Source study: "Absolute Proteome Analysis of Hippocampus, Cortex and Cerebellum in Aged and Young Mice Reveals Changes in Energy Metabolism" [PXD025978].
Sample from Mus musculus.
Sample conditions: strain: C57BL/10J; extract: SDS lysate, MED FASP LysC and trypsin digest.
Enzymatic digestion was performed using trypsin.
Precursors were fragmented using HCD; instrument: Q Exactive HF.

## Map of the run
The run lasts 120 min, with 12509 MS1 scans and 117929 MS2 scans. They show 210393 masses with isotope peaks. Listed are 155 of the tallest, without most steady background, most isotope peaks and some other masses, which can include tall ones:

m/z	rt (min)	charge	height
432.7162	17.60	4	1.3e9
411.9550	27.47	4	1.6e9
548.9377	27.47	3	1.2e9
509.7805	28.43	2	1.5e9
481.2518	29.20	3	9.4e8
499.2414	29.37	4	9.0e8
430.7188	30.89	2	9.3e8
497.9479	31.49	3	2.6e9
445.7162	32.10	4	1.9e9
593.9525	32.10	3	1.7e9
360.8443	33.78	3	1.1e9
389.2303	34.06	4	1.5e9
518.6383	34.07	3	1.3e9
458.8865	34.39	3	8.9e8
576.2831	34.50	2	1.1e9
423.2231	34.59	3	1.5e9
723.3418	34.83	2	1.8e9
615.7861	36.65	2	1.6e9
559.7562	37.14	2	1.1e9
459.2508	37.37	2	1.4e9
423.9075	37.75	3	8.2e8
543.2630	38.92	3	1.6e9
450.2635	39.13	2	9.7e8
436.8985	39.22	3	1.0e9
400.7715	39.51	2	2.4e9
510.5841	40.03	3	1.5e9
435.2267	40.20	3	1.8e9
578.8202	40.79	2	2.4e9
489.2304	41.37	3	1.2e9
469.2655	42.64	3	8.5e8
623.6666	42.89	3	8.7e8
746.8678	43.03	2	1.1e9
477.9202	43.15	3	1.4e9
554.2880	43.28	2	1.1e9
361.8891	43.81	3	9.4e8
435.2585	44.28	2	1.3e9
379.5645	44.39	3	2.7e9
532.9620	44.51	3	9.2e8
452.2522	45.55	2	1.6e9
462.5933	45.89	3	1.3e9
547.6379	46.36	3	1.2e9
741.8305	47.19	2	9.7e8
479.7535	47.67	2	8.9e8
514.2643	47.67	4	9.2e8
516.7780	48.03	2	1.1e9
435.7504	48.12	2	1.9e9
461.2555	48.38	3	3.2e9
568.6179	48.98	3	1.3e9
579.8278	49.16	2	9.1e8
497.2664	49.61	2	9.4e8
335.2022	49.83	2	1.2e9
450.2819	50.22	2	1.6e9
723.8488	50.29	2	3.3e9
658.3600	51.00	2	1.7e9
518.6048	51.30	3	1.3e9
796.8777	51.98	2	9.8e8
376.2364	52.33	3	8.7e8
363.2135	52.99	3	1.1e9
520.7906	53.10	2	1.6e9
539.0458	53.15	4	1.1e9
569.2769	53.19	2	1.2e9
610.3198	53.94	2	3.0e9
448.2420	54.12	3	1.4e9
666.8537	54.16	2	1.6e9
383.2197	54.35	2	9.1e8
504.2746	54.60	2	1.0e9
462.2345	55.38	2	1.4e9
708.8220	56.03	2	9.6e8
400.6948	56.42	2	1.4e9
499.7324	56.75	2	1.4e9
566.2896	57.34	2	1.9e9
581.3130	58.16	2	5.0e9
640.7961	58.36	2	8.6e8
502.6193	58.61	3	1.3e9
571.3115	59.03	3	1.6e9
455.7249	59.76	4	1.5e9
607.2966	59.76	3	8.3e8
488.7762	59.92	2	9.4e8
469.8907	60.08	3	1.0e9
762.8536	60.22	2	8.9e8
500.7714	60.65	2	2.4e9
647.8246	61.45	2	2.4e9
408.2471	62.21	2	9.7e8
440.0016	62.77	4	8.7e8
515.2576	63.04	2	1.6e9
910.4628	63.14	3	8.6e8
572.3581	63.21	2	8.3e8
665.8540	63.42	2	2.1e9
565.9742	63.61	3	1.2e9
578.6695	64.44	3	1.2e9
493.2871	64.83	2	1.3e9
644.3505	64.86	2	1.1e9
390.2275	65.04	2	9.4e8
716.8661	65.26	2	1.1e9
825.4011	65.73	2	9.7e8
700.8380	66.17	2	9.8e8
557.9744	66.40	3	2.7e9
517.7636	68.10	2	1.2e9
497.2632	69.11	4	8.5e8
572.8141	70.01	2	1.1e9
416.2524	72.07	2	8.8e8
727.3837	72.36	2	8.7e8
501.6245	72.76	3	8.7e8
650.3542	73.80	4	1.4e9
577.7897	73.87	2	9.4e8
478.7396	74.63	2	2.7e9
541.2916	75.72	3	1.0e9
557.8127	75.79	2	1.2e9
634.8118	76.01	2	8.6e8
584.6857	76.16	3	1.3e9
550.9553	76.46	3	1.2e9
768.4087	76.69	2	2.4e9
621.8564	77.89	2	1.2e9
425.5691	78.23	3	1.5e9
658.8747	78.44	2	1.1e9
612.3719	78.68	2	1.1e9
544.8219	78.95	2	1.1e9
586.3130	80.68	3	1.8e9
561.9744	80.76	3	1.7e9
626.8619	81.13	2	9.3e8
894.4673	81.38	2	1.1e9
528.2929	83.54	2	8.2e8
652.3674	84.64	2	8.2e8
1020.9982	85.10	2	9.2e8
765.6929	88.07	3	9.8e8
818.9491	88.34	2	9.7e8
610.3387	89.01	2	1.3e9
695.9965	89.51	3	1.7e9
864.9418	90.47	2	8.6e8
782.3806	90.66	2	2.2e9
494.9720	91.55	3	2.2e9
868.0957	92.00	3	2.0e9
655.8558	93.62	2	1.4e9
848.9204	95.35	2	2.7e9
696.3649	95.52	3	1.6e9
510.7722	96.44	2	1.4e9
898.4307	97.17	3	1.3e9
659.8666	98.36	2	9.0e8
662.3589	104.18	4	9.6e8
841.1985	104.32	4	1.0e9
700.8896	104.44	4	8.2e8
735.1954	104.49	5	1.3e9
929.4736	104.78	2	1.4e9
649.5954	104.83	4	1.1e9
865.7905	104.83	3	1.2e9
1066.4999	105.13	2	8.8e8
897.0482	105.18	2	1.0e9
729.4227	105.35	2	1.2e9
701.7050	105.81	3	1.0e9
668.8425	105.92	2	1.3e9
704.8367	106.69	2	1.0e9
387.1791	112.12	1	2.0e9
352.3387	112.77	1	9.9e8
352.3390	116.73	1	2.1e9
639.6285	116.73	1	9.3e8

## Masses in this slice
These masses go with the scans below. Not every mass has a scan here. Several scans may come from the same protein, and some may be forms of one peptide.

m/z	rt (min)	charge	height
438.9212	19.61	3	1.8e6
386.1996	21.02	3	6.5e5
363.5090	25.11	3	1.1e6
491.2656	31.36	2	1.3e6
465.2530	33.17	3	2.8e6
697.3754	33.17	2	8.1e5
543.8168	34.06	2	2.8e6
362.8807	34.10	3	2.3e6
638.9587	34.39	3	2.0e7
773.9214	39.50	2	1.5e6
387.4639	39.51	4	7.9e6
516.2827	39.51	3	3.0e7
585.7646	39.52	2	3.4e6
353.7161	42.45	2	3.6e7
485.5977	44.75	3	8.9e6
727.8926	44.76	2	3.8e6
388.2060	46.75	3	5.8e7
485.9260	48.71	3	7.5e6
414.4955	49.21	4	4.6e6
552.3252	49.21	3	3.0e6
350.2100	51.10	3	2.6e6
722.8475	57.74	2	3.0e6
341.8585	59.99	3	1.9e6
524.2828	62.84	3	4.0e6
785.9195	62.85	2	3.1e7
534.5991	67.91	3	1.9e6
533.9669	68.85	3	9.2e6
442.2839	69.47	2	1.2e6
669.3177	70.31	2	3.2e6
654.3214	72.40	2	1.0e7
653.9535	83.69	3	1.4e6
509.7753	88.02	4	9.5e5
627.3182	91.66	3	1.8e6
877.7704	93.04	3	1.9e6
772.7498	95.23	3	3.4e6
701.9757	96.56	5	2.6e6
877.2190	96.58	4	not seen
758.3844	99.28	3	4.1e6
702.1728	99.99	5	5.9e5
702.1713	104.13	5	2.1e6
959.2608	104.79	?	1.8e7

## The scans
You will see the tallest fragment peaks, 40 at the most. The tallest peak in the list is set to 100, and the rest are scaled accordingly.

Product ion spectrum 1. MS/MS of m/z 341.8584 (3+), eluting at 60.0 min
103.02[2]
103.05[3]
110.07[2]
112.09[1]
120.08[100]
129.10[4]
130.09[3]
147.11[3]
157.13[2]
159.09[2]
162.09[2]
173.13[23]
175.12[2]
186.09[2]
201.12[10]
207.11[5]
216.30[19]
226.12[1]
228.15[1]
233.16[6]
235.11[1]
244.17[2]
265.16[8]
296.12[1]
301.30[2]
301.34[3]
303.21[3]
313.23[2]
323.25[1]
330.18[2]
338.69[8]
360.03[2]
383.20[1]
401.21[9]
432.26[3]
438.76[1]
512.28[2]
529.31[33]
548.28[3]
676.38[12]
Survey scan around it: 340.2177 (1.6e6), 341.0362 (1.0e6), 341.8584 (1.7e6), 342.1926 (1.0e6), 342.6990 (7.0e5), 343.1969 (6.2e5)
Hits:
#1 FSLFPERK (prob. 0.99)
Source protein: Integrin alpha-6 (Itga6, Q61739)
Matched peaks: 112.09 is imm. R-NH3 | 120.08 is imm. F | 129.10 is y1-H2O+ | 130.09 is y1-NH3+ | 147.11 is y1+ | 173.13 is internal SL-CO | 201.12 is internal SL | 207.11 is a2+ | 235.11 is b2+ | 265.16 is y4++ | 303.21 is y2+ | 330.18 is b3-H2O+ | 338.69 is y5++ | 383.20 is internal PER | 432.26 is y3+ | 438.76 is y7++ | 512.28 is y4-NH3+ | 529.31 is y4+ | 676.38 is y5+

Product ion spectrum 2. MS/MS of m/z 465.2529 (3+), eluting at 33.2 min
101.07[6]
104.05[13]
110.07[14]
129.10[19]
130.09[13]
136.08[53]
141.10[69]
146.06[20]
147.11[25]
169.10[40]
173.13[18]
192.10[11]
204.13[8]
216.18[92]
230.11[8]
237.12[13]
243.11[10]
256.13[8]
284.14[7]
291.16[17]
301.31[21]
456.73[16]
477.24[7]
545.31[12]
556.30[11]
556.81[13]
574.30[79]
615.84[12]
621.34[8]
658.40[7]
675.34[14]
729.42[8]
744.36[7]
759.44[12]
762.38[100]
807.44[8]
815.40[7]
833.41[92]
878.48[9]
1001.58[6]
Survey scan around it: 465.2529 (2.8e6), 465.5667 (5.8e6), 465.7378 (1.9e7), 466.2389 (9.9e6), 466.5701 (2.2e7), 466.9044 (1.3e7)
Hits:
#1 YTQELTLNRQK (prob. 0.99)
Source protein: Integrin alpha-6 (Itga6, Q61739)
Matched peaks: 101.07 is imm. Q | 129.10 is y1-H2O+ | 130.09 is y1-NH3+ | 136.08 is imm. Y | 147.11 is y1+ | 237.12 is a2+ | 545.31 is y4+ | 556.81 is y9-NH3++ | 615.84 is y10++ | 658.40 is y5+ | 759.44 is y6+ | 1001.58 is y8+

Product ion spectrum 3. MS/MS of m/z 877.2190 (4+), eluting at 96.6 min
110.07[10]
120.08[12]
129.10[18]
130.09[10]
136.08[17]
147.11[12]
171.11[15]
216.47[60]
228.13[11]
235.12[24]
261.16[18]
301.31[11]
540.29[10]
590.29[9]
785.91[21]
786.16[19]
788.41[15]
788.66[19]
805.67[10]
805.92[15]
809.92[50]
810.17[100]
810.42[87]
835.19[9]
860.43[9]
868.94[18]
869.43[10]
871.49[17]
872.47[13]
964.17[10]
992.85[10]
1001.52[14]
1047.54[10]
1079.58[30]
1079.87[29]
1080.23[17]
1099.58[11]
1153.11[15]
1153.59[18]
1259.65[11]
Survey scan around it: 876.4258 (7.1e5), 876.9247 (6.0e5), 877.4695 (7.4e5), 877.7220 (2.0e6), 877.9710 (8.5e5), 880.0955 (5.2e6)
Hits:
#1 GLVPHNGSLINVGSLLQRAEQQDSGRLYLENK (prob. 0.60)
#2 something unlisted (prob. 0.40)
Source protein: Cell cycle and apoptosis regulator protein 2 (Ccar2, Q8VDP4), if the peptide is right
Matched peaks: 110.07 is imm. H | 129.10 is y1-H2O+ | 130.09 is y1-NH3+ | 136.08 is imm. Y | 147.11 is y1+ | 171.11 is b2+ | 261.16 is y2+ | 540.29 is y9++ | 809.92 is y29++++ | 810.17 is y29++++ iso1 | 810.42 is y29++++ iso2 | 1001.52 is y27+++ | 1079.58 is y9+ | 1153.11 is y20++ | 1259.65 is y22++

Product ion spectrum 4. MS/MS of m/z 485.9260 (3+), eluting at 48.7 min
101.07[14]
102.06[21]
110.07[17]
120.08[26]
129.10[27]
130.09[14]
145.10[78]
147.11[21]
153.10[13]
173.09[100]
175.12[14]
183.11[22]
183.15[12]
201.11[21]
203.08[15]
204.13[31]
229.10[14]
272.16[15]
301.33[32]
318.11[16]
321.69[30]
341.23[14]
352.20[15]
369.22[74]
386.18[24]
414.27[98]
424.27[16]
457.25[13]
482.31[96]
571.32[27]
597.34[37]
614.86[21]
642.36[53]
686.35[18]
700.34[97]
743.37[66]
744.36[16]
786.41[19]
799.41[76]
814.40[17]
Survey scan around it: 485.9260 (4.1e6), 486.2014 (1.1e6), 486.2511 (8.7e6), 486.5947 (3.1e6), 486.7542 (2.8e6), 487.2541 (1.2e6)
Hits:
#1 RIATEN[Deamidated]GAPMPLGK (prob. 0.99)
Source protein: Synaptic vesicle 2-related protein (Svop, Q8BFT9)
Matched peaks: 102.06 is imm. E | 129.10 is y1-H2O+ | 130.09 is y1-NH3+ | 147.11 is y1+ | 204.13 is y2+ | 321.69 is y6++ | 341.23 is b3+ | 414.27 is y4+ | 424.27 is b4-H2O+ | 571.32 is b5+ | 642.36 is y6+ | 686.35 is b6+ | 743.37 is b7+ | 786.41 is a8+ | 814.40 is b8+

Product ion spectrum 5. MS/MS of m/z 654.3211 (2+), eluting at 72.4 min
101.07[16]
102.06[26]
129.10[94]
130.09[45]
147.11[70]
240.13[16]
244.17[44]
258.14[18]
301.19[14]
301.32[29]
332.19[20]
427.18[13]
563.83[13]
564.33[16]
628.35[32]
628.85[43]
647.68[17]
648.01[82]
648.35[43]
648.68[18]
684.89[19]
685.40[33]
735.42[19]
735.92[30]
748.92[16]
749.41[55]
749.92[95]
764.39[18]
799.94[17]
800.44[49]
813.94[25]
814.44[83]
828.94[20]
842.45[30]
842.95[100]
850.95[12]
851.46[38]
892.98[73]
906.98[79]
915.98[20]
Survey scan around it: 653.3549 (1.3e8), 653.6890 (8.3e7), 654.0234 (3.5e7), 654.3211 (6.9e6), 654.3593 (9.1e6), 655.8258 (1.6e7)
Hits:
#1 ESLDVYELDPK (prob. 0.90)
Source protein: Acid ceramidase (Asah1, Q9WV54)
Matched peaks: 102.06 is a1+ | 129.10 is y1-H2O+ | 130.09 is y1-NH3+ | 147.11 is y1+ | 244.17 is y2+ | 427.18 is b4-H2O+ | 764.39 is y6+

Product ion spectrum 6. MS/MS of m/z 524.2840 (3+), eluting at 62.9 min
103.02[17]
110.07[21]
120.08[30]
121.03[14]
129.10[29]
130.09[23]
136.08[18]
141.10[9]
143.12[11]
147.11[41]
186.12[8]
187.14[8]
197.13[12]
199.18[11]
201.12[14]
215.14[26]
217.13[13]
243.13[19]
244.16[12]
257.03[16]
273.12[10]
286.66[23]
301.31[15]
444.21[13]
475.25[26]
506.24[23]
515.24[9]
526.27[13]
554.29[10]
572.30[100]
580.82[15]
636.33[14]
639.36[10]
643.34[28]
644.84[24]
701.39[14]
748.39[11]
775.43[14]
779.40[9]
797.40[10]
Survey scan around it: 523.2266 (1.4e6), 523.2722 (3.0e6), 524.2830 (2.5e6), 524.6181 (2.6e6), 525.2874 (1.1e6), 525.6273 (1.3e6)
Hits:
#1 LESPTVSTLAPPSSGK (prob. 0.90)
Source protein: Pyrroline-5-carboxylate reductase 2 (Pycr2, Q922Q4)
Matched peaks: 129.10 is y1-H2O+ | 130.09 is y1-NH3+ | 147.11 is y1+ | 186.12 is y2-H2O+ | 201.12 is internal TV | 215.14 is a2+ | 243.13 is b2+ | 286.66 is y6++ | 475.25 is y5+ | 554.29 is y6-H2O+ | 572.30 is y6+ | 643.34 is y7+ | 797.40 is b8-H2O+

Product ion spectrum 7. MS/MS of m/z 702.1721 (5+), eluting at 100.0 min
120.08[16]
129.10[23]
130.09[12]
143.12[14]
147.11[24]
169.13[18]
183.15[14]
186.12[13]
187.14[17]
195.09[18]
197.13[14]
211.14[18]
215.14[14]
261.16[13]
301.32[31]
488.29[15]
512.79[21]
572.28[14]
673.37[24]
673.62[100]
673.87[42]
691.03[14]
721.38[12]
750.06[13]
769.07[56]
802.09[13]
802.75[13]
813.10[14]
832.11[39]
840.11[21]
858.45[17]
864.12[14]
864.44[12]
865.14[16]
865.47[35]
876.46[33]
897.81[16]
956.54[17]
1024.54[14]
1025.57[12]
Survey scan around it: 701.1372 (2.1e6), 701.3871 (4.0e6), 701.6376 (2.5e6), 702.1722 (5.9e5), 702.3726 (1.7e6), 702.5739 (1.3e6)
Hits:
#1 GLVPHN[Deamidated]GSLINVGSLLQRAEQQDSGRLYLENK (prob. 0.75)
#2 something unlisted (prob. 0.25)
Source protein: Cell cycle and apoptosis regulator protein 2 (Ccar2, Q8VDP4), if the peptide is right
Matched peaks: 129.10 is y1-H2O+ | 130.09 is y1-NH3+ | 143.12 is a2+ | 147.11 is y1+ | 261.16 is y2+ | 750.06 is y19+++ | 769.07 is y20+++ | 802.09 is y21+++ | 840.11 is y22+++ | 858.45 is b9-H2O+ | 876.46 is b9+

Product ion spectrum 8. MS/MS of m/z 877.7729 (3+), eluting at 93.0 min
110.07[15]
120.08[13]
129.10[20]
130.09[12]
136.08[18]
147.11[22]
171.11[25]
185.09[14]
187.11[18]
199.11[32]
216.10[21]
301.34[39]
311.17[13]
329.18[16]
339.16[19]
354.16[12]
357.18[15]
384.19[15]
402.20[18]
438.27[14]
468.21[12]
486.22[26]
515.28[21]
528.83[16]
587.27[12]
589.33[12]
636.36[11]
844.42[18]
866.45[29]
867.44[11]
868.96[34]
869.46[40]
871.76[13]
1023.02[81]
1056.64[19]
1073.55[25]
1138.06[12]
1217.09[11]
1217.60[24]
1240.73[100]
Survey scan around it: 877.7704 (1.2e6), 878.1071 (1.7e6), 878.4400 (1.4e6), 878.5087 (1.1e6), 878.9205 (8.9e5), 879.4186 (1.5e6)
Hits:
#1 TPSAETPSEPVDWTFAQRELLEK (prob. 0.90)
Source protein: Kinesin-like protein KIF1B (Kif1b, Q60575)
Matched peaks: 120.08 is imm. F | 129.10 is y1-H2O+ | 130.09 is y1-NH3+ | 147.11 is y1+ | 171.11 is a2+ | 185.09 is internal PS | 199.11 is b2+ | 329.18 is a4+ | 339.16 is b4-H2O+ | 357.18 is b4+ | 468.21 is b5-H2O+ | 486.22 is b5+ | 587.27 is b6+ | 866.45 is y14++ | 871.76 is precursor-H2O+++ | 1023.02 is y17++ | 1073.55 is y18++ | 1138.06 is y19++ | 1217.09 is y21++ | 1217.60 is y21++ iso1
Further peaks fit a co-eluting peptide: SVSQLPSPPLLPTPPPK (2+), giving 187.11 is b2+ | 402.20 is b4+ | 438.27 is y4+ | 515.28 is b5+ | 1056.64 is y10+ | 1240.73 is y12+

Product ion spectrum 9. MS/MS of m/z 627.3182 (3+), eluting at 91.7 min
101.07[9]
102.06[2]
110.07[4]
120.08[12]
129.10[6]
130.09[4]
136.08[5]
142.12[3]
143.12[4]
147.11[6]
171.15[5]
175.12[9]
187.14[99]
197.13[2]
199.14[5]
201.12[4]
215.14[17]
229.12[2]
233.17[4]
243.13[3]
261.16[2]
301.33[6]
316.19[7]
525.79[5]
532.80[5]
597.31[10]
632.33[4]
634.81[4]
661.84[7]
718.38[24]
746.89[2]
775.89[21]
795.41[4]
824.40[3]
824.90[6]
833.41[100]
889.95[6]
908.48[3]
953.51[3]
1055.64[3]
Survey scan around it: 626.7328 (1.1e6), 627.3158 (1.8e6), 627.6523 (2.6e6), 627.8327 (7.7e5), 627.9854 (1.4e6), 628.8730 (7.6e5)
Hits:
#1 TIDDLEERLYSQLER (prob. 0.99)
Source protein: Tropomyosin 3, gamma (Tpm3, D3Z6I8)
Matched peaks: 101.07 is imm. Q | 102.06 is imm. E | 136.08 is imm. Y | 175.12 is y1+ | 187.14 is a2+ | 197.13 is b2-H2O+ | 201.12 is internal ID-CO | 215.14 is b2+ | 229.12 is internal ID | 243.13 is internal LE | 532.80 is y8++ | 597.31 is y9++ | 632.33 is y5+ | 661.84 is y10++ | 718.38 is y11++ | 775.89 is y12++ | 795.41 is y6+ | 824.40 is y13-H2O++ | 824.90 is y13-NH3++ | 833.41 is y13++ | 889.95 is y14++ | 908.48 is y7+

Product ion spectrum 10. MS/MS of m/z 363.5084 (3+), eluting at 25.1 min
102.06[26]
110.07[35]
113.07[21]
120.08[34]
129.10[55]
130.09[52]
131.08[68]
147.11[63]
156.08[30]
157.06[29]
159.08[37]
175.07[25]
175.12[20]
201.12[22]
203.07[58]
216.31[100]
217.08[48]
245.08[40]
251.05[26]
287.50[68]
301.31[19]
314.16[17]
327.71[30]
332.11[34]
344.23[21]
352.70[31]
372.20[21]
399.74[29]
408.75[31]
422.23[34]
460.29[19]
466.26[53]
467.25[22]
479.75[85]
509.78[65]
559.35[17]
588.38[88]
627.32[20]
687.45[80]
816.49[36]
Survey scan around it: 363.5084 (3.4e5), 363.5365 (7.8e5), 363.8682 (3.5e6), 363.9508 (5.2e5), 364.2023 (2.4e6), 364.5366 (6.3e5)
Hits: unassigned

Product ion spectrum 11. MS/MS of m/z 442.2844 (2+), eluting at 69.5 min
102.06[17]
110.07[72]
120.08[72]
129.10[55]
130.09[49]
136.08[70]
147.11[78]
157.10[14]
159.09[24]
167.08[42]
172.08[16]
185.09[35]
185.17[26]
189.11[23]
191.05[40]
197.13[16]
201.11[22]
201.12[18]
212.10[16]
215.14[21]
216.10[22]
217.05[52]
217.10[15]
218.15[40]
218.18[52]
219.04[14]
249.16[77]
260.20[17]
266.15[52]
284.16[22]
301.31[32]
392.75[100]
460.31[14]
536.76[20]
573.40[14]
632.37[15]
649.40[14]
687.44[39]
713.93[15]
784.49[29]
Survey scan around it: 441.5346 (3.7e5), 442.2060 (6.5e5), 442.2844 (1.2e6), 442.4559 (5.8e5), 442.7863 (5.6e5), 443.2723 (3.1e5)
Hits:
#1 VPNLSLIK (prob. 0.99)
Source protein: Protocadherin Fat 4 (Fat4, Q2PZL6)
Matched peaks: 129.10 is y1-H2O+ | 130.09 is y1-NH3+ | 147.11 is y1+ | 197.13 is b2+ | 260.20 is y2+ | 392.75 is y7++ | 460.31 is y4+ | 573.40 is y5+ | 687.44 is y6+ | 784.49 is y7+

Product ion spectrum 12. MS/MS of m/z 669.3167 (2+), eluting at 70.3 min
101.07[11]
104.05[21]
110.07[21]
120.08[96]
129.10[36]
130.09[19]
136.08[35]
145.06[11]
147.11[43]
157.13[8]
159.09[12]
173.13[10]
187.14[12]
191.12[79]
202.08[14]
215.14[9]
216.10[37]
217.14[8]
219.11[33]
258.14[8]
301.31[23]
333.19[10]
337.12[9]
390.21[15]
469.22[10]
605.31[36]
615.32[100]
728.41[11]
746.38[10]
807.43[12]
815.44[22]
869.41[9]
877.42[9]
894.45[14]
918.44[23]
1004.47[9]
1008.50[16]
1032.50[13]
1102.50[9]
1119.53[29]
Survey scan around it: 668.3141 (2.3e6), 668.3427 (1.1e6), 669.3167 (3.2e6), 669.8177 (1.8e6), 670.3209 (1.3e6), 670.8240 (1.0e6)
Hits:
#1 AFSNCSLPQGWK (prob. 0.99)
Source protein: Aspartate beta-hydroxylase domain-containing protein 2 (Asphd2, Q80VP9)
Matched peaks: 101.07 is imm. Q | 120.08 is imm. F | 129.10 is y1-H2O+ | 130.09 is y1-NH3+ | 147.11 is y1+ | 159.09 is imm. W | 191.12 is a2+ | 202.08 is internal SN | 219.11 is b2+ | 333.19 is y2+ | 390.21 is y3+ | 469.22 is internal PQGW | 615.32 is y5+ | 728.41 is y6+ | 815.44 is y7+ | 918.44 is y8+ | 1032.50 is y9+ | 1102.50 is y10-NH3+ | 1119.53 is y10+

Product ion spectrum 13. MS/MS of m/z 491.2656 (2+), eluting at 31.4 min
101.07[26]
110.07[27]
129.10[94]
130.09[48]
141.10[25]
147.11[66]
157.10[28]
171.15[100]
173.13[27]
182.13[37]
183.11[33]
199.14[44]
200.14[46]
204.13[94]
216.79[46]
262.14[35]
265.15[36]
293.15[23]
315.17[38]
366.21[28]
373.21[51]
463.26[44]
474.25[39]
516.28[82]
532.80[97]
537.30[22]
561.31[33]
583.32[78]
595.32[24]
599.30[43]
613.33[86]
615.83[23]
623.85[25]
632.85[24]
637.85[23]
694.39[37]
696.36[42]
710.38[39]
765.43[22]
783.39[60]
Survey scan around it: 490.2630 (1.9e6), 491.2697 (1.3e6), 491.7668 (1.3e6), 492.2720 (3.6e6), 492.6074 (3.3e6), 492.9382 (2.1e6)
Hits:
#1 VVSPPEPEK (prob. 0.99)
Source protein: Cell cycle and apoptosis regulator protein 2 (Ccar2, Q8VDP4)
Matched peaks: 129.10 is y1-H2O+ | 130.09 is y1-NH3+ | 147.11 is y1+ | 171.15 is a2+ | 199.14 is b2+ | 373.21 is y3+ | 599.30 is y5+ | 696.36 is y6+ | 783.39 is y7+

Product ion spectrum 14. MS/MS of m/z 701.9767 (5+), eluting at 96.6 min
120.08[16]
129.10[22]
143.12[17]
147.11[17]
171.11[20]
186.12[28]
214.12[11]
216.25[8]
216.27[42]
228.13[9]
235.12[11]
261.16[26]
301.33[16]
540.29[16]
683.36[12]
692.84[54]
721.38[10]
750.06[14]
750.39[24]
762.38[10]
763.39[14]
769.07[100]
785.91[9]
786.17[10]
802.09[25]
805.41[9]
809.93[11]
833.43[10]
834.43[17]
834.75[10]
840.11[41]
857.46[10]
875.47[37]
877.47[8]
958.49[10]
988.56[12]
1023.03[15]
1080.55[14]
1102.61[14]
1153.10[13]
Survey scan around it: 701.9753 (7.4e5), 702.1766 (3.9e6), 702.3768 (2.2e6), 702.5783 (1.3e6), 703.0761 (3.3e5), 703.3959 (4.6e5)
Hits:
#1 GLVPHNGSLINVGSLLQRAEQQDSGRLYLENK (prob. 0.90)
Source protein: Cell cycle and apoptosis regulator protein 2 (Ccar2, Q8VDP4)
Matched peaks: 129.10 is y1-H2O+ | 143.12 is a2+ | 147.11 is y1+ | 171.11 is b2+ | 186.12 is internal NV-CO | 214.12 is internal NV | 228.13 is internal IN | 235.12 is internal PH | 261.16 is y2+ | 540.29 is y9++ | 683.36 is y17+++ | 750.06 is y19+++ | 750.39 is y19+++ iso1 | 769.07 is y20+++ | 802.09 is y21+++ | 840.11 is y22+++ | 857.46 is b9-H2O+ | 875.47 is b9+ | 988.56 is b10+ | 1102.61 is b11+ | 1153.10 is y20++

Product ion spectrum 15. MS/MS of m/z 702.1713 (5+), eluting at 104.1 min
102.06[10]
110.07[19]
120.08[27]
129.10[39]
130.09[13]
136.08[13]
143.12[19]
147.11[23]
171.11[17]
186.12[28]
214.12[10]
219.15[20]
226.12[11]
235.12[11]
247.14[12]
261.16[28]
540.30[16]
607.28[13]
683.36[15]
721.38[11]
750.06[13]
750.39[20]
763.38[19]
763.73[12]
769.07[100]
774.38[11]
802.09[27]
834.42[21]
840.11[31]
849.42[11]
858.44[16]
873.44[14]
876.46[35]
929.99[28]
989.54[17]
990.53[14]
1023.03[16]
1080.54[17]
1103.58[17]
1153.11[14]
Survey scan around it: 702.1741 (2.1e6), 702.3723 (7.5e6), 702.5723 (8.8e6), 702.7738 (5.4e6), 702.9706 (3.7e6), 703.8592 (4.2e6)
Relative to scan 14, the neutral mass is about 0.97 Da heavier. The peaks in common include scan 14's y1+, y2+, y9++, y17+++, y19+++, y20+++, y21+++ and y22+++. Moved by the same mass: scan 14's b9+ to 876.46, b10+ to 989.54, b11+ to 1103.58.
Hits:
#1 GLVPHN[Deamidated]GSLINVGSLLQRAEQQDSGRLYLENK (prob. 0.80)
#2 something unlisted (prob. 0.20)
Source protein: Cell cycle and apoptosis regulator protein 2 (Ccar2, Q8VDP4), if the peptide is right
Matched peaks: 102.06 is imm. E | 110.07 is imm. H | 129.10 is y1-H2O+ | 130.09 is y1-NH3+ | 136.08 is imm. Y | 143.12 is a2+ | 147.11 is y1+ | 171.11 is b2+ | 186.12 is internal NV-CO | 214.12 is internal NV | 235.12 is internal PH | 261.16 is y2+ | 540.30 is y9++ | 607.28 is internal PHN[Deamidated]GSL | 683.36 is y17+++ | 750.06 is y19+++ | 750.39 is y19+++ iso1 | 769.07 is y20+++ | 802.09 is y21+++ | 840.11 is y22+++ | 858.44 is b9-H2O+ | 876.46 is b9+ | 989.54 is b10+ | 1103.58 is b11+

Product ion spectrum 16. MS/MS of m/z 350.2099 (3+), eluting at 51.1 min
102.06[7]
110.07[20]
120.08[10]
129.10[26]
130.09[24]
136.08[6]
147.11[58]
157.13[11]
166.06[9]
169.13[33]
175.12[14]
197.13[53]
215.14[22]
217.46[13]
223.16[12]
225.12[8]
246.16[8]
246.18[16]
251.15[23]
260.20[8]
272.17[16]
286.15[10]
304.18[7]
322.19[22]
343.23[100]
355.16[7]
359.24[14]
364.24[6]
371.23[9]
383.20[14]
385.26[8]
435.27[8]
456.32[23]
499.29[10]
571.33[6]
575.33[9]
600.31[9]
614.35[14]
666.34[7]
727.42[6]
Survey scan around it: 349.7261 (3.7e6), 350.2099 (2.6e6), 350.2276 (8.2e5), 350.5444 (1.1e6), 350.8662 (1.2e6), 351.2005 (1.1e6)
Hits:
#1 AIHLPEQLK (prob. 0.99)
Source protein: Testis-expressed protein 10 (Tex10, Q3URQ0)
Matched peaks: 102.06 is imm. E | 110.07 is imm. H | 129.10 is y1-H2O+ | 130.09 is y1-NH3+ | 147.11 is y1+ | 157.13 is a2+ | 260.20 is y2+ | 304.18 is b3-H2O+ | 322.19 is b3+ | 355.16 is internal PEQ | 364.24 is internal IHL | 371.23 is y3-NH3+ | 435.27 is b4+ | 499.29 is y4-H2O+ | 614.35 is y5+ | 727.42 is y6+

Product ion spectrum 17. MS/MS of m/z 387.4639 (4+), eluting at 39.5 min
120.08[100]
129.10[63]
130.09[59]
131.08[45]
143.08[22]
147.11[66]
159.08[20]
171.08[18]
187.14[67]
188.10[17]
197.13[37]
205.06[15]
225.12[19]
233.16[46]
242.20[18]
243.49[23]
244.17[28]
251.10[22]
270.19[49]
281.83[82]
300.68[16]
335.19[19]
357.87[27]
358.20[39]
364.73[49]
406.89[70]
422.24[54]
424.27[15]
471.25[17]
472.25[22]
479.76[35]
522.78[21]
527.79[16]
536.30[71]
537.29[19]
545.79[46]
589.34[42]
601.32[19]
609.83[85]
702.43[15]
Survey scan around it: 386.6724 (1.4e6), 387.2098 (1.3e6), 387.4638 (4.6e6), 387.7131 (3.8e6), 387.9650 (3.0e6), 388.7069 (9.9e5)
Hits:
#1 NTLFIDDRRTPAK (prob. 0.99)
Source protein: Acid ceramidase (Asah1, Q9WV54)
Matched peaks: 120.08 is imm. F | 129.10 is y1-H2O+ | 130.09 is y1-NH3+ | 147.11 is y1+ | 188.10 is a2+ | 243.49 is y6+++ | 281.83 is y7+++ | 357.87 is y9+++ | 364.73 is y6++ | 406.89 is y10+++ | 422.24 is y7++ | 471.25 is y8-NH3++ | 479.76 is y8++ | 536.30 is y9++ | 601.32 is y10-NH3++ | 609.83 is y10++

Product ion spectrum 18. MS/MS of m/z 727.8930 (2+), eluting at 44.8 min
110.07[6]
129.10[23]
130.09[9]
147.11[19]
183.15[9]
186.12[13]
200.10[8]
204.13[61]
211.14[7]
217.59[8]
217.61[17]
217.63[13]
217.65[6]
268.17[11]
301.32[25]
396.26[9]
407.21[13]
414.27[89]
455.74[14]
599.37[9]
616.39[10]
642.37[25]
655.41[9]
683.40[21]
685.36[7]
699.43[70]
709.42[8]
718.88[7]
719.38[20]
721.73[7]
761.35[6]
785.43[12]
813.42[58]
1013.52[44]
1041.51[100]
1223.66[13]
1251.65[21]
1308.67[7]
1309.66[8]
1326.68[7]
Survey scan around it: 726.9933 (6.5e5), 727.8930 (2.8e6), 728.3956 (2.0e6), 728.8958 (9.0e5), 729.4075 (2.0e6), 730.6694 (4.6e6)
Compared with scan 4, this peptide measures about 0.98 Da lighter. The peaks in common include scan 4's y1+, y2+, y4+ and y6+. Moved by the same mass: that scan's b6+ to 685.36, b8+ to 813.42.
Hits:
#1 RIATENGAPMPLGK (prob. 0.99)
Source protein: Synaptic vesicle 2-related protein (Svop, Q8BFT9)
Matched peaks: 129.10 is y1-H2O+ | 130.09 is y1-NH3+ | 147.11 is y1+ | 183.15 is internal PL-CO | 186.12 is y2-H2O+ | 204.13 is y2+ | 211.14 is internal PL | 268.17 is internal PLG | 396.26 is y4-H2O+ | 407.21 is b8++ | 414.27 is y4+ | 455.74 is b9++ | 642.37 is y6+ | 685.36 is b6+ | 718.88 is precursor-H2O++ | 719.38 is precursor-NH3++ | 785.43 is a8+ | 813.42 is b8+ | 1013.52 is y10+ | 1041.51 is b10+ | 1223.66 is a12+ | 1251.65 is b12+ | 1308.67 is b13+

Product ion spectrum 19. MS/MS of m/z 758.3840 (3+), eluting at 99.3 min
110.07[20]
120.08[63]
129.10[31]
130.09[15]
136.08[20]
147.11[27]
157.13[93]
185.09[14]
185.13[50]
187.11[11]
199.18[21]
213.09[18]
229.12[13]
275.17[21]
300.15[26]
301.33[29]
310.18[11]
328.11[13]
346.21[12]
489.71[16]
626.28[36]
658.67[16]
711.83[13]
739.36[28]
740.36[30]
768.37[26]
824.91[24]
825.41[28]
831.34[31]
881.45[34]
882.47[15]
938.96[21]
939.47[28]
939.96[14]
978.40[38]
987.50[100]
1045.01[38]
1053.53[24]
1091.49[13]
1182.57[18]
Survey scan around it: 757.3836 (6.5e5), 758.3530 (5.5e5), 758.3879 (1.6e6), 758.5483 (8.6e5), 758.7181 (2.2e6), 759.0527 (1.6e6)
Hits:
#1 ALDPDLLLLRDDGEDEFAGAK (prob. 0.99)
Source protein: Cell cycle and apoptosis regulator protein 2 (Ccar2, Q8VDP4)
Matched peaks: 120.08 is imm. F | 129.10 is y1-H2O+ | 130.09 is y1-NH3+ | 147.11 is y1+ | 157.13 is a2+ | 185.09 is internal DP-CO | 185.13 is b2+ | 213.09 is internal DP | 229.12 is internal LD | 275.17 is y3+ | 300.15 is b3+ | 328.11 is internal DPD | 346.21 is y4+ | 658.67 is y18+++ | 711.83 is y13++ | 768.37 is y14++ | 824.91 is y15++ | 825.41 is y15++ iso1 | 881.45 is y16++ | 938.96 is y17++ | 939.47 is y17++ iso1 | 987.50 is y18++ | 1045.01 is y19++

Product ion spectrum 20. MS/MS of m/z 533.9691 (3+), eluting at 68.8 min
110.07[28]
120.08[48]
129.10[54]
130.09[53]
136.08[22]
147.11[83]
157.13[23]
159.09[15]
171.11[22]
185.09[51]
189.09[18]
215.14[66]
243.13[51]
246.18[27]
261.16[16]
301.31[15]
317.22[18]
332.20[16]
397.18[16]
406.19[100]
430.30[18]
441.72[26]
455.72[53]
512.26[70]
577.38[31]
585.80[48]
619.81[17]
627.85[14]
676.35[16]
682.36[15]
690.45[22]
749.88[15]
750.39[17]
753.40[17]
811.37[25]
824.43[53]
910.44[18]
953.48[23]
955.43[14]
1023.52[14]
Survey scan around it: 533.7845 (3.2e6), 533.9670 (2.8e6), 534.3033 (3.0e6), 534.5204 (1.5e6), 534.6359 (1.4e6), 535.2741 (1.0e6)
Hits:
#1 DTVRHSDVLFLAVK (prob. 0.99)
Source protein: Pyrroline-5-carboxylate reductase 2 (Pycr2, Q922Q4)
Matched peaks: 110.07 is imm. H | 120.08 is imm. F | 129.10 is y1-H2O+ | 130.09 is y1-NH3+ | 147.11 is y1+ | 171.11 is internal AV | 189.09 is a2+ | 246.18 is y2+ | 261.16 is internal LF | 317.22 is y3+ | 332.20 is internal FLA | 397.18 is b7-H2O++ | 406.19 is b7++ | 430.30 is y4+ | 455.72 is b8++ | 512.26 is b9++ | 577.38 is y5+ | 585.80 is b10++ | 690.45 is y6+ | 811.37 is b7+ | 910.44 is b8+ | 1023.52 is b9+

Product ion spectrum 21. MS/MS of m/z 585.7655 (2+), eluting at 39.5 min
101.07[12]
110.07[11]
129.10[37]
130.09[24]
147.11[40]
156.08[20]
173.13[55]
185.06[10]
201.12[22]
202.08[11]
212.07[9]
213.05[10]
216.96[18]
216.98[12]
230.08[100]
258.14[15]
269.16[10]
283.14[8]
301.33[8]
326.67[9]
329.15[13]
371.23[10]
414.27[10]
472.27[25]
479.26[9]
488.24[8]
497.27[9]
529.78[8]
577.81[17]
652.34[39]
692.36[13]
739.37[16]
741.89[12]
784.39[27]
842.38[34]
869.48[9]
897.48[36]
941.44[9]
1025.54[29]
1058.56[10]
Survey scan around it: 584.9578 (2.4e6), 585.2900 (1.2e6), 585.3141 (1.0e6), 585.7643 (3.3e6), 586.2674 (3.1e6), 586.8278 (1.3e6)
Hits:
#1 DNVCSPGGATIH (prob. 0.99)
Source protein: Pyrroline-5-carboxylate reductase 2 (Pycr2, Q922Q4) (or a close relative)
Matched peaks: 110.07 is imm. H | 156.08 is y1+ | 202.08 is a2+ | 212.07 is b2-H2O+ | 213.05 is b2-NH3+ | 230.08 is b2+ | 269.16 is y2+ | 283.14 is internal PGGA | 326.67 is y7++ | 329.15 is b3+ | 497.27 is internal PGGATI | 652.34 is y7+ | 739.37 is y8+ | 842.38 is y9+

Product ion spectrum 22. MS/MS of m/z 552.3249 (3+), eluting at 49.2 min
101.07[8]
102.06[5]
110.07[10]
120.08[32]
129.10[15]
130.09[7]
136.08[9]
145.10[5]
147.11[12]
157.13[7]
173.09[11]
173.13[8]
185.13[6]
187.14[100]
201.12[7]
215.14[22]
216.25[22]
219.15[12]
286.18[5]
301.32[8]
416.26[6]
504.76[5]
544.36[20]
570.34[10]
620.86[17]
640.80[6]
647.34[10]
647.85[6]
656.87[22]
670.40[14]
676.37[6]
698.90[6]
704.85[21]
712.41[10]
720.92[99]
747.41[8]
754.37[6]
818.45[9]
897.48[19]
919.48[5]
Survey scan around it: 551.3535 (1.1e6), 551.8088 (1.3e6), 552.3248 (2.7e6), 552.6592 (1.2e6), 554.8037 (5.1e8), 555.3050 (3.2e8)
Hits:
#1 TITVTPNRIDLRQK (prob. 0.90)
Source protein: Integrin alpha-6 (Itga6, Q61739)
Matched peaks: 101.07 is imm. Q | 129.10 is y1-H2O+ | 130.09 is y1-NH3+ | 147.11 is y1+ | 173.13 is internal TV-CO | 187.14 is a2+ | 201.12 is internal TV | 215.14 is b2+ | 544.36 is y4+ | 570.34 is y9++ | 620.86 is y10++ | 670.40 is y11++ | 712.41 is y12-NH3++ | 720.92 is y12++

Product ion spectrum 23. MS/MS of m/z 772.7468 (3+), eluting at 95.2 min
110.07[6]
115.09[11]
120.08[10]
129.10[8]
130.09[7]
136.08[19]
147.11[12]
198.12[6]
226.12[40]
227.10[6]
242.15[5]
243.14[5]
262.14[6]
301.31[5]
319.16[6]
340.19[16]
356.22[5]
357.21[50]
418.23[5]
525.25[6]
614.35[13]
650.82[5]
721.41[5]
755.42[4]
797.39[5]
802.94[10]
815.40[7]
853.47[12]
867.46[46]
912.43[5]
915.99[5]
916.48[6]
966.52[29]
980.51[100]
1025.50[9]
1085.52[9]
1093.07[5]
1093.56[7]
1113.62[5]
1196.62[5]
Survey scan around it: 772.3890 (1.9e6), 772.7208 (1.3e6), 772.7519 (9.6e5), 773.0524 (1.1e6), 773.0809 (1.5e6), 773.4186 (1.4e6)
Hits:
#1 IPIRSFLREDTLYEPEPQI (prob. 0.90)
Source protein: Inositol polyphosphate 5-phosphatase K (Inpp5k, Q8C5L6)
Matched peaks: 120.08 is imm. F | 136.08 is imm. Y | 198.12 is internal PQ-CO | 226.12 is internal PQ | 242.15 is y2-H2O+ | 243.14 is y2-NH3+ | 340.19 is y3-NH3+ | 357.21 is y3+ | 614.35 is b10++ | 721.41 is b12++ | 802.94 is b13++ | 867.46 is b14++ | 915.99 is b15++ | 980.51 is b16++ | 1093.07 is b18++ | 1093.56 is y18-NH3++

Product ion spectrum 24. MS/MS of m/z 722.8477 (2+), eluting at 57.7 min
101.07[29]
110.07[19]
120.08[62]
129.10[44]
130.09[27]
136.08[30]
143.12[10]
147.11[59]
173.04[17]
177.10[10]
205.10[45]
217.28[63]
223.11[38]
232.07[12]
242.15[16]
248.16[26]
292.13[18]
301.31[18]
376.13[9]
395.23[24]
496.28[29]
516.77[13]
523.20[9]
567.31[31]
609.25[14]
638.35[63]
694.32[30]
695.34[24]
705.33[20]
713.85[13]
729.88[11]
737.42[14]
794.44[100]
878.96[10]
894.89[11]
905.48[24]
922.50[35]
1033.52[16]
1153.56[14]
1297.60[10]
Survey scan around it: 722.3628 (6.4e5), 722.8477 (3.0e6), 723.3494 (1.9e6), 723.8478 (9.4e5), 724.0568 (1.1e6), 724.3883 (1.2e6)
Hits:
#1 FGSCQQGVAATFTK (prob. 0.99)
Source protein: Integrin alpha-6 (Itga6, Q61739)
Matched peaks: 101.07 is imm. Q | 120.08 is imm. F | 129.10 is y1-H2O+ | 130.09 is y1-NH3+ | 147.11 is y1+ | 177.10 is a2+ | 205.10 is b2+ | 232.07 is internal CQ | 242.15 is internal VAA | 248.16 is y2+ | 292.13 is b3+ | 376.13 is internal GSCQ | 395.23 is y3+ | 496.28 is y4+ | 516.77 is y10-H2O++ | 523.20 is b5+ | 567.31 is y5+ | 638.35 is y6+ | 713.85 is precursor-H2O++ | 737.42 is y7+ | 794.44 is y8+ | 905.48 is y9-NH3+ | 922.50 is y9+ | 1033.52 is y10-NH3+ | 1153.56 is y11+

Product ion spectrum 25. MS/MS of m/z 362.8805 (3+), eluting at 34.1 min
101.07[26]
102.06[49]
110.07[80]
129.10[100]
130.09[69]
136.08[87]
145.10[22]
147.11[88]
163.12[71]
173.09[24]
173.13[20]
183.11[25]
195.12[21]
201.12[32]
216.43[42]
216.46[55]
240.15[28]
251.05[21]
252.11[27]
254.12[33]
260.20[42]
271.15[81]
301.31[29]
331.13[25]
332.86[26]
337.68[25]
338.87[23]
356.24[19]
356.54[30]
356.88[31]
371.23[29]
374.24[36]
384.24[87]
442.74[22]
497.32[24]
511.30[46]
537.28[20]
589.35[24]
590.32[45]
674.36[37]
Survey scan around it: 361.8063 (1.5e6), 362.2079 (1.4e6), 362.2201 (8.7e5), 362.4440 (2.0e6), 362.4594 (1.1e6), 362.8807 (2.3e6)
Hits:
#1 NRLLSNELK (prob. 0.99)
Source protein: Tropomyosin 3, gamma (Tpm3, D3Z6I8)
Matched peaks: 102.06 is imm. E | 129.10 is y1-H2O+ | 130.09 is y1-NH3+ | 147.11 is y1+ | 195.12 is y3++ | 254.12 is b2-NH3+ | 260.20 is y2+ | 271.15 is b2+ | 331.13 is internal SNE | 356.24 is a3+ | 356.88 is precursor-H2O+++ | 371.23 is y3-H2O+ | 384.24 is b3+ | 497.32 is b4+ | 590.32 is y5+

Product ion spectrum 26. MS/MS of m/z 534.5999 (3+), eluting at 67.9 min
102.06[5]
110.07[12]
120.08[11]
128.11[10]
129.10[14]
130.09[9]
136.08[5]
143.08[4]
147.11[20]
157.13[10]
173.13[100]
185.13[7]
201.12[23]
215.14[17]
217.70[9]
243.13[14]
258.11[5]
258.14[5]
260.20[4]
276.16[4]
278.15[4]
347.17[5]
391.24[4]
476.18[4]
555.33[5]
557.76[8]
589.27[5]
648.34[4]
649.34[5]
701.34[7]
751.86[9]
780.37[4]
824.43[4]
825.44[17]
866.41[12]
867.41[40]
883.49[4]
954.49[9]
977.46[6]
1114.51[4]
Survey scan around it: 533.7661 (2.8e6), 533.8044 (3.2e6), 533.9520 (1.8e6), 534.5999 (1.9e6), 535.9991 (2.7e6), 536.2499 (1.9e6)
Hits:
#1 VTSSLHDMVDQLEK (prob. 0.90)
Source protein: Neuroblastoma amplified sequence (Nbas, E9Q411)
Matched peaks: 102.06 is imm. E | 110.07 is imm. H | 129.10 is y1-H2O+ | 130.09 is y1-NH3+ | 147.11 is y1+ | 173.13 is a2+ | 201.12 is b2+ | 215.14 is internal LE-CO | 243.13 is internal LE | 258.14 is y2-H2O+ | 276.16 is y2+ | 557.76 is y9++ | 701.34 is y12++ | 751.86 is y13++ | 977.46 is y8+ | 1114.51 is y9+

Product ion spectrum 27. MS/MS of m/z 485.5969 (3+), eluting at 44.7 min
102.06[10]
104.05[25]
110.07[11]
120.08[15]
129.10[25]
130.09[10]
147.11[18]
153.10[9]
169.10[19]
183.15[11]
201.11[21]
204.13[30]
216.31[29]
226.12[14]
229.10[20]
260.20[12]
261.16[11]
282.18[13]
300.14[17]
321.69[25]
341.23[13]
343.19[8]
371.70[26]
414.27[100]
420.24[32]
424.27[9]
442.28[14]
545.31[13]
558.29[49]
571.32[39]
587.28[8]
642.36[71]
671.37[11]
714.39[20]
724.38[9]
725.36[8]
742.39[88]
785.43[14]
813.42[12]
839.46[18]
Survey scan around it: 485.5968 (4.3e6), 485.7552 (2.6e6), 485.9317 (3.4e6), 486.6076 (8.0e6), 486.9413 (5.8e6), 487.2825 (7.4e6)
The same neutral mass as scan 18, at another charge and at about the same time. Shared peaks include scan 18's b8+, y1+, y2+, y4+ and y6+.
Hits:
#1 RIATENGAPMPLGK (prob. 0.99)
Source protein: Synaptic vesicle 2-related protein (Svop, Q8BFT9)
Matched peaks: 102.06 is imm. E | 104.05 is imm. M | 129.10 is y1-H2O+ | 130.09 is y1-NH3+ | 147.11 is y1+ | 169.10 is internal AP | 201.11 is internal PM-CO | 204.13 is y2+ | 226.12 is internal GAP | 229.10 is internal PM | 300.14 is internal APM | 321.69 is y6++ | 341.23 is b3+ | 343.19 is b6++ | 371.70 is b7++ | 414.27 is y4+ | 424.27 is b4-H2O+ | 442.28 is b4+ | 545.31 is y5+ | 571.32 is b5+ | 642.36 is y6+ | 714.39 is a7+ | 724.38 is b7-H2O+ | 725.36 is b7-NH3+ | 742.39 is b7+ | 785.43 is a8+ | 813.42 is b8+

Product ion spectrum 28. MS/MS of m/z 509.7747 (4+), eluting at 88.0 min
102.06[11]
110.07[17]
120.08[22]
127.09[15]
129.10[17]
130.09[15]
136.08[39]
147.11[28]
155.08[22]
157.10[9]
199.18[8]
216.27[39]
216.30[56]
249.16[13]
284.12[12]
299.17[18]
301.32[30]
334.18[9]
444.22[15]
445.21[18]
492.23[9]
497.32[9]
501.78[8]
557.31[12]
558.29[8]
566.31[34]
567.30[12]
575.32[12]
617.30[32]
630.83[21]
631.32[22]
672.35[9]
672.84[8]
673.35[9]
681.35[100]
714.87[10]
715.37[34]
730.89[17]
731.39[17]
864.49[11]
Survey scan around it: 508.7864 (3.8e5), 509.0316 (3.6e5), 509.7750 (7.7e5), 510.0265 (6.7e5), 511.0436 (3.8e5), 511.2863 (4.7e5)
Hits:
#1 QGLYLVTEMERFAPPRK at M+1 (prob. 0.90)
Source protein: Neuroblastoma amplified sequence (Nbas, E9Q411)
Matched peaks: 102.06 is imm. E | 120.08 is imm. F | 129.10 is y1-H2O+ | 130.09 is y1-NH3+ | 136.08 is imm. Y | 147.11 is y1+ | 249.16 is y4++ | 299.17 is b3+ | 334.18 is internal GLY | 444.22 is b4-H2O+ | 445.21 is b4-NH3+ | 497.32 is y4+ | 557.31 is b5-H2O+ | 558.29 is b5-NH3+ | 566.31 is y9++ | 575.32 is b5+ | 630.83 is y10++ | 631.32 is y10++ iso1 | 672.35 is y11-H2O++ | 672.84 is y11-NH3++ | 673.35 is y11-NH3++ iso1 | 681.35 is y11++ | 730.89 is y12++ | 731.39 is y12++ iso1

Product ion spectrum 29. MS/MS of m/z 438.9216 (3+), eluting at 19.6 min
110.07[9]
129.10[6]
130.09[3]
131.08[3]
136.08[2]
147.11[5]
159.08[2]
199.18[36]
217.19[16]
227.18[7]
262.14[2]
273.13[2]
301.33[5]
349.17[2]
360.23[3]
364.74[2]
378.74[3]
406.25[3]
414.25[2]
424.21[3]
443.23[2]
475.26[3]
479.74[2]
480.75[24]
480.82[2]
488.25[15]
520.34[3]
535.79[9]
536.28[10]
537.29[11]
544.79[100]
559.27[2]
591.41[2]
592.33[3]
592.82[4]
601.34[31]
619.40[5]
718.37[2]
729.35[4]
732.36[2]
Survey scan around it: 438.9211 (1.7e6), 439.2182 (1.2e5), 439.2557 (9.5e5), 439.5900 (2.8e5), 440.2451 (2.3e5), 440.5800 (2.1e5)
Hits:
#1 LIISRQEDRGK (prob. 0.99)
Source protein: Synaptic vesicle 2-related protein (Svop, Q8BFT9)
Matched peaks: 129.10 is y1-H2O+ | 130.09 is y1-NH3+ | 147.11 is y1+ | 199.18 is a2+ | 227.18 is b2+ | 360.23 is y3+ | 475.26 is y4+ | 479.74 is y8-NH3++ | 488.25 is y8++ | 535.79 is y9-H2O++ | 536.28 is y9-NH3++ | 544.79 is y9++ | 592.33 is y10-H2O++ | 592.82 is y10-NH3++ | 601.34 is y10++

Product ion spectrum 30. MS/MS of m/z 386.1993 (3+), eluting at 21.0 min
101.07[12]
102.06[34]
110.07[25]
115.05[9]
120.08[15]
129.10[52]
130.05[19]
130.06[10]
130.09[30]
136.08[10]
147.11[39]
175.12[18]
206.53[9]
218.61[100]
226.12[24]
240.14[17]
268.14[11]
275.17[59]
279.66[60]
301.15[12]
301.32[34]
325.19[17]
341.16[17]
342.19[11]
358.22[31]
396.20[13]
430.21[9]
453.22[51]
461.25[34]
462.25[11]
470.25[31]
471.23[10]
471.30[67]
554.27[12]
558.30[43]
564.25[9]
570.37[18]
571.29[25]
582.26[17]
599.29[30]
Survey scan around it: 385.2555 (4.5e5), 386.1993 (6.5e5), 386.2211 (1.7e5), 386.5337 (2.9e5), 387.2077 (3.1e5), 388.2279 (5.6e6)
Hits:
#1 QRAGGEPWGAK (prob. 0.99)
Source protein: Cell cycle and apoptosis regulator protein 2 (Ccar2, Q8VDP4)
Matched peaks: 101.07 is a1+ | 102.06 is imm. E | 115.05 is internal GG | 129.10 is y1-H2O+ | 130.09 is y1-NH3+ | 147.11 is y1+ | 268.14 is b2-NH3+ | 275.17 is y3+ | 279.66 is y5++ | 341.16 is internal PWG | 342.19 is internal RAGG | 396.20 is b4-NH3+ | 453.22 is b5-NH3+ | 461.25 is y4+ | 470.25 is b5+ | 558.30 is y5+ | 571.29 is a6+ | 582.26 is b6-NH3+ | 599.29 is b6+

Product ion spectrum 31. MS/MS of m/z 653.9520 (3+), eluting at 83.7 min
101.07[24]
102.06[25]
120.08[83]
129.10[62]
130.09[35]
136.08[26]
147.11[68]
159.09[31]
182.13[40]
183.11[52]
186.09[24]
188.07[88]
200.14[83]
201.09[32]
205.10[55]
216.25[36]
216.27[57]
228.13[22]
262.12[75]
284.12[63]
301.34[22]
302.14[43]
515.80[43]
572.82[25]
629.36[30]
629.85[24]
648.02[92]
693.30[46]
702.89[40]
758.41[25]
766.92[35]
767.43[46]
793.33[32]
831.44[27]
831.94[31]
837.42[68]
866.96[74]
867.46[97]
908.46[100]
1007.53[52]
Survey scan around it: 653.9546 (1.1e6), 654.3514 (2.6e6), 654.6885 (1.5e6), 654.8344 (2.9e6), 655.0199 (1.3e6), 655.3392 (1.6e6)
Hits:
#1 GQFESHLRDCPDPCIGW (prob. 0.90)
Source protein: Acid ceramidase (Asah1, Q9WV54)
Matched peaks: 101.07 is imm. Q | 102.06 is imm. E | 120.08 is imm. F | 159.09 is imm. W | 186.09 is b2+ | 205.10 is y1+ | 262.12 is y2+ | 693.30 is b12++ | 793.33 is b14++

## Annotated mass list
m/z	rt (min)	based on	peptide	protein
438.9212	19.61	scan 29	LIISRQEDRGK	Svop
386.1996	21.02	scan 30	QRAGGEPWGAK	Ccar2
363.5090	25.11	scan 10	not assigned	-
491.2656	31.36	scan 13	VVSPPEPEK	Ccar2
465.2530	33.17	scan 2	YTQELTLNRQK	Itga6
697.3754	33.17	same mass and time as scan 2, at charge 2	YTQELTLNRQK	Itga6
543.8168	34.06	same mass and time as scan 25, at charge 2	NRLLSNELK	Tpm3
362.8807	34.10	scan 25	NRLLSNELK	Tpm3
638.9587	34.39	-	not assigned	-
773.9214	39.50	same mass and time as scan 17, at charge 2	NTLFIDDRRTPAK	Asah1
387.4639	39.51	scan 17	NTLFIDDRRTPAK	Asah1
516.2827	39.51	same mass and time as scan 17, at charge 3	NTLFIDDRRTPAK	Asah1
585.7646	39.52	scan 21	DNVCSPGGATIH	Pycr2 (or a close relative)
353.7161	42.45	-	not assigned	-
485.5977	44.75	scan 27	RIATENGAPMPLGK	Svop
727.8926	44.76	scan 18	RIATENGAPMPLGK	Svop
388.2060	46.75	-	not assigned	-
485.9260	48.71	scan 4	RIATEN[Deamidated]GAPMPLGK	Svop
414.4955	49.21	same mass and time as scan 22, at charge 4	TITVTPNRIDLRQK	Itga6
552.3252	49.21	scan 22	TITVTPNRIDLRQK	Itga6
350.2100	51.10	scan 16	AIHLPEQLK	Tex10
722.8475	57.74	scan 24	FGSCQQGVAATFTK	Itga6
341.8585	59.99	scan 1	FSLFPERK	Itga6
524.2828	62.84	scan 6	LESPTVSTLAPPSSGK	Pycr2
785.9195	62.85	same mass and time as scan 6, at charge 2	LESPTVSTLAPPSSGK	Pycr2
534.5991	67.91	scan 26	VTSSLHDMVDQLEK	Nbas
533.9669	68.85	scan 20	DTVRHSDVLFLAVK	Pycr2
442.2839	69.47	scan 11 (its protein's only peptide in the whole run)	VPNLSLIK	Fat4 (rests on one peptide)
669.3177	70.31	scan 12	AFSNCSLPQGWK	Asphd2
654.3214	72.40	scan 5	ESLDVYELDPK	Asah1
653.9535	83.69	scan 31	GQFESHLRDCPDPCIGW	Asah1
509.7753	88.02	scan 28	QGLYLVTEMERFAPPRK at M+1	Nbas
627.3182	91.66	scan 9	TIDDLEERLYSQLER	Tpm3
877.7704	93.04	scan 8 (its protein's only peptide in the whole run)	TPSAETPSEPVDWTFAQRELLEK	Kif1b (rests on one peptide)
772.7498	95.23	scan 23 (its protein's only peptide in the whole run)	IPIRSFLREDTLYEPEPQI	Inpp5k (rests on one peptide)
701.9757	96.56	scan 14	GLVPHNGSLINVGSLLQRAEQQDSGRLYLENK	Ccar2
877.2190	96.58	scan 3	GLVPHNGSLINVGSLLQRAEQQDSGRLYLENK (uncertain)	Ccar2, if the peptide is right
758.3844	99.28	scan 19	ALDPDLLLLRDDGEDEFAGAK	Ccar2
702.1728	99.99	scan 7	GLVPHN[Deamidated]GSLINVGSLLQRAEQQDSGRLYLENK (uncertain)	Ccar2, if the peptide is right
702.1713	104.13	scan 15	GLVPHN[Deamidated]GSLINVGSLLQRAEQQDSGRLYLENK (uncertain)	Ccar2, if the peptide is right
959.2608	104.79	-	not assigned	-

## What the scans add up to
- Scans 1, 2, 22 and 24: 4 peptides of Integrin alpha-6 (Itga6, Q61739). These scans cover residues 185-198, 473-486, 548-558 and 915-922 of its 1091 residues.
- Scans 4, 18, 27 and 29: 2 peptides of Synaptic vesicle 2-related protein (Svop, Q8BFT9). These scans cover residues 280-304 of its 548 residues.
- Scans 5, 17 and 31: 3 peptides of Acid ceramidase (Asah1, Q9WV54). These scans cover residues 299-309, 325-337 and 378-394 of its 394 residues.
- Scans 6, 20 and 21: 3 peptides of Pyrroline-5-carboxylate reductase 2 (Pycr2, Q922Q4). These scans cover residues 58-71, 229-240 and 292-307 of its 320 residues. 1 of the peptides could also come from a close relative.
- Scans 9 and 25: 2 peptides of Tropomyosin 3, gamma (Tpm3, D3Z6I8). These scans cover residues 216-239 of its 247 residues.
- Scans 13, 14, 19 and 30: 4 peptides of Cell cycle and apoptosis regulator protein 2 (Ccar2, Q8VDP4). These scans cover residues 205-215, 566-574, 646-666 and 800-831 of its 922 residues. Scans 3, 7 and 15 may belong here too.
- Scans 26 and 28: 2 peptides of Neuroblastoma amplified sequence (Nbas, E9Q411). These scans cover residues 490-506 and 1028-1041 of its 2356 residues.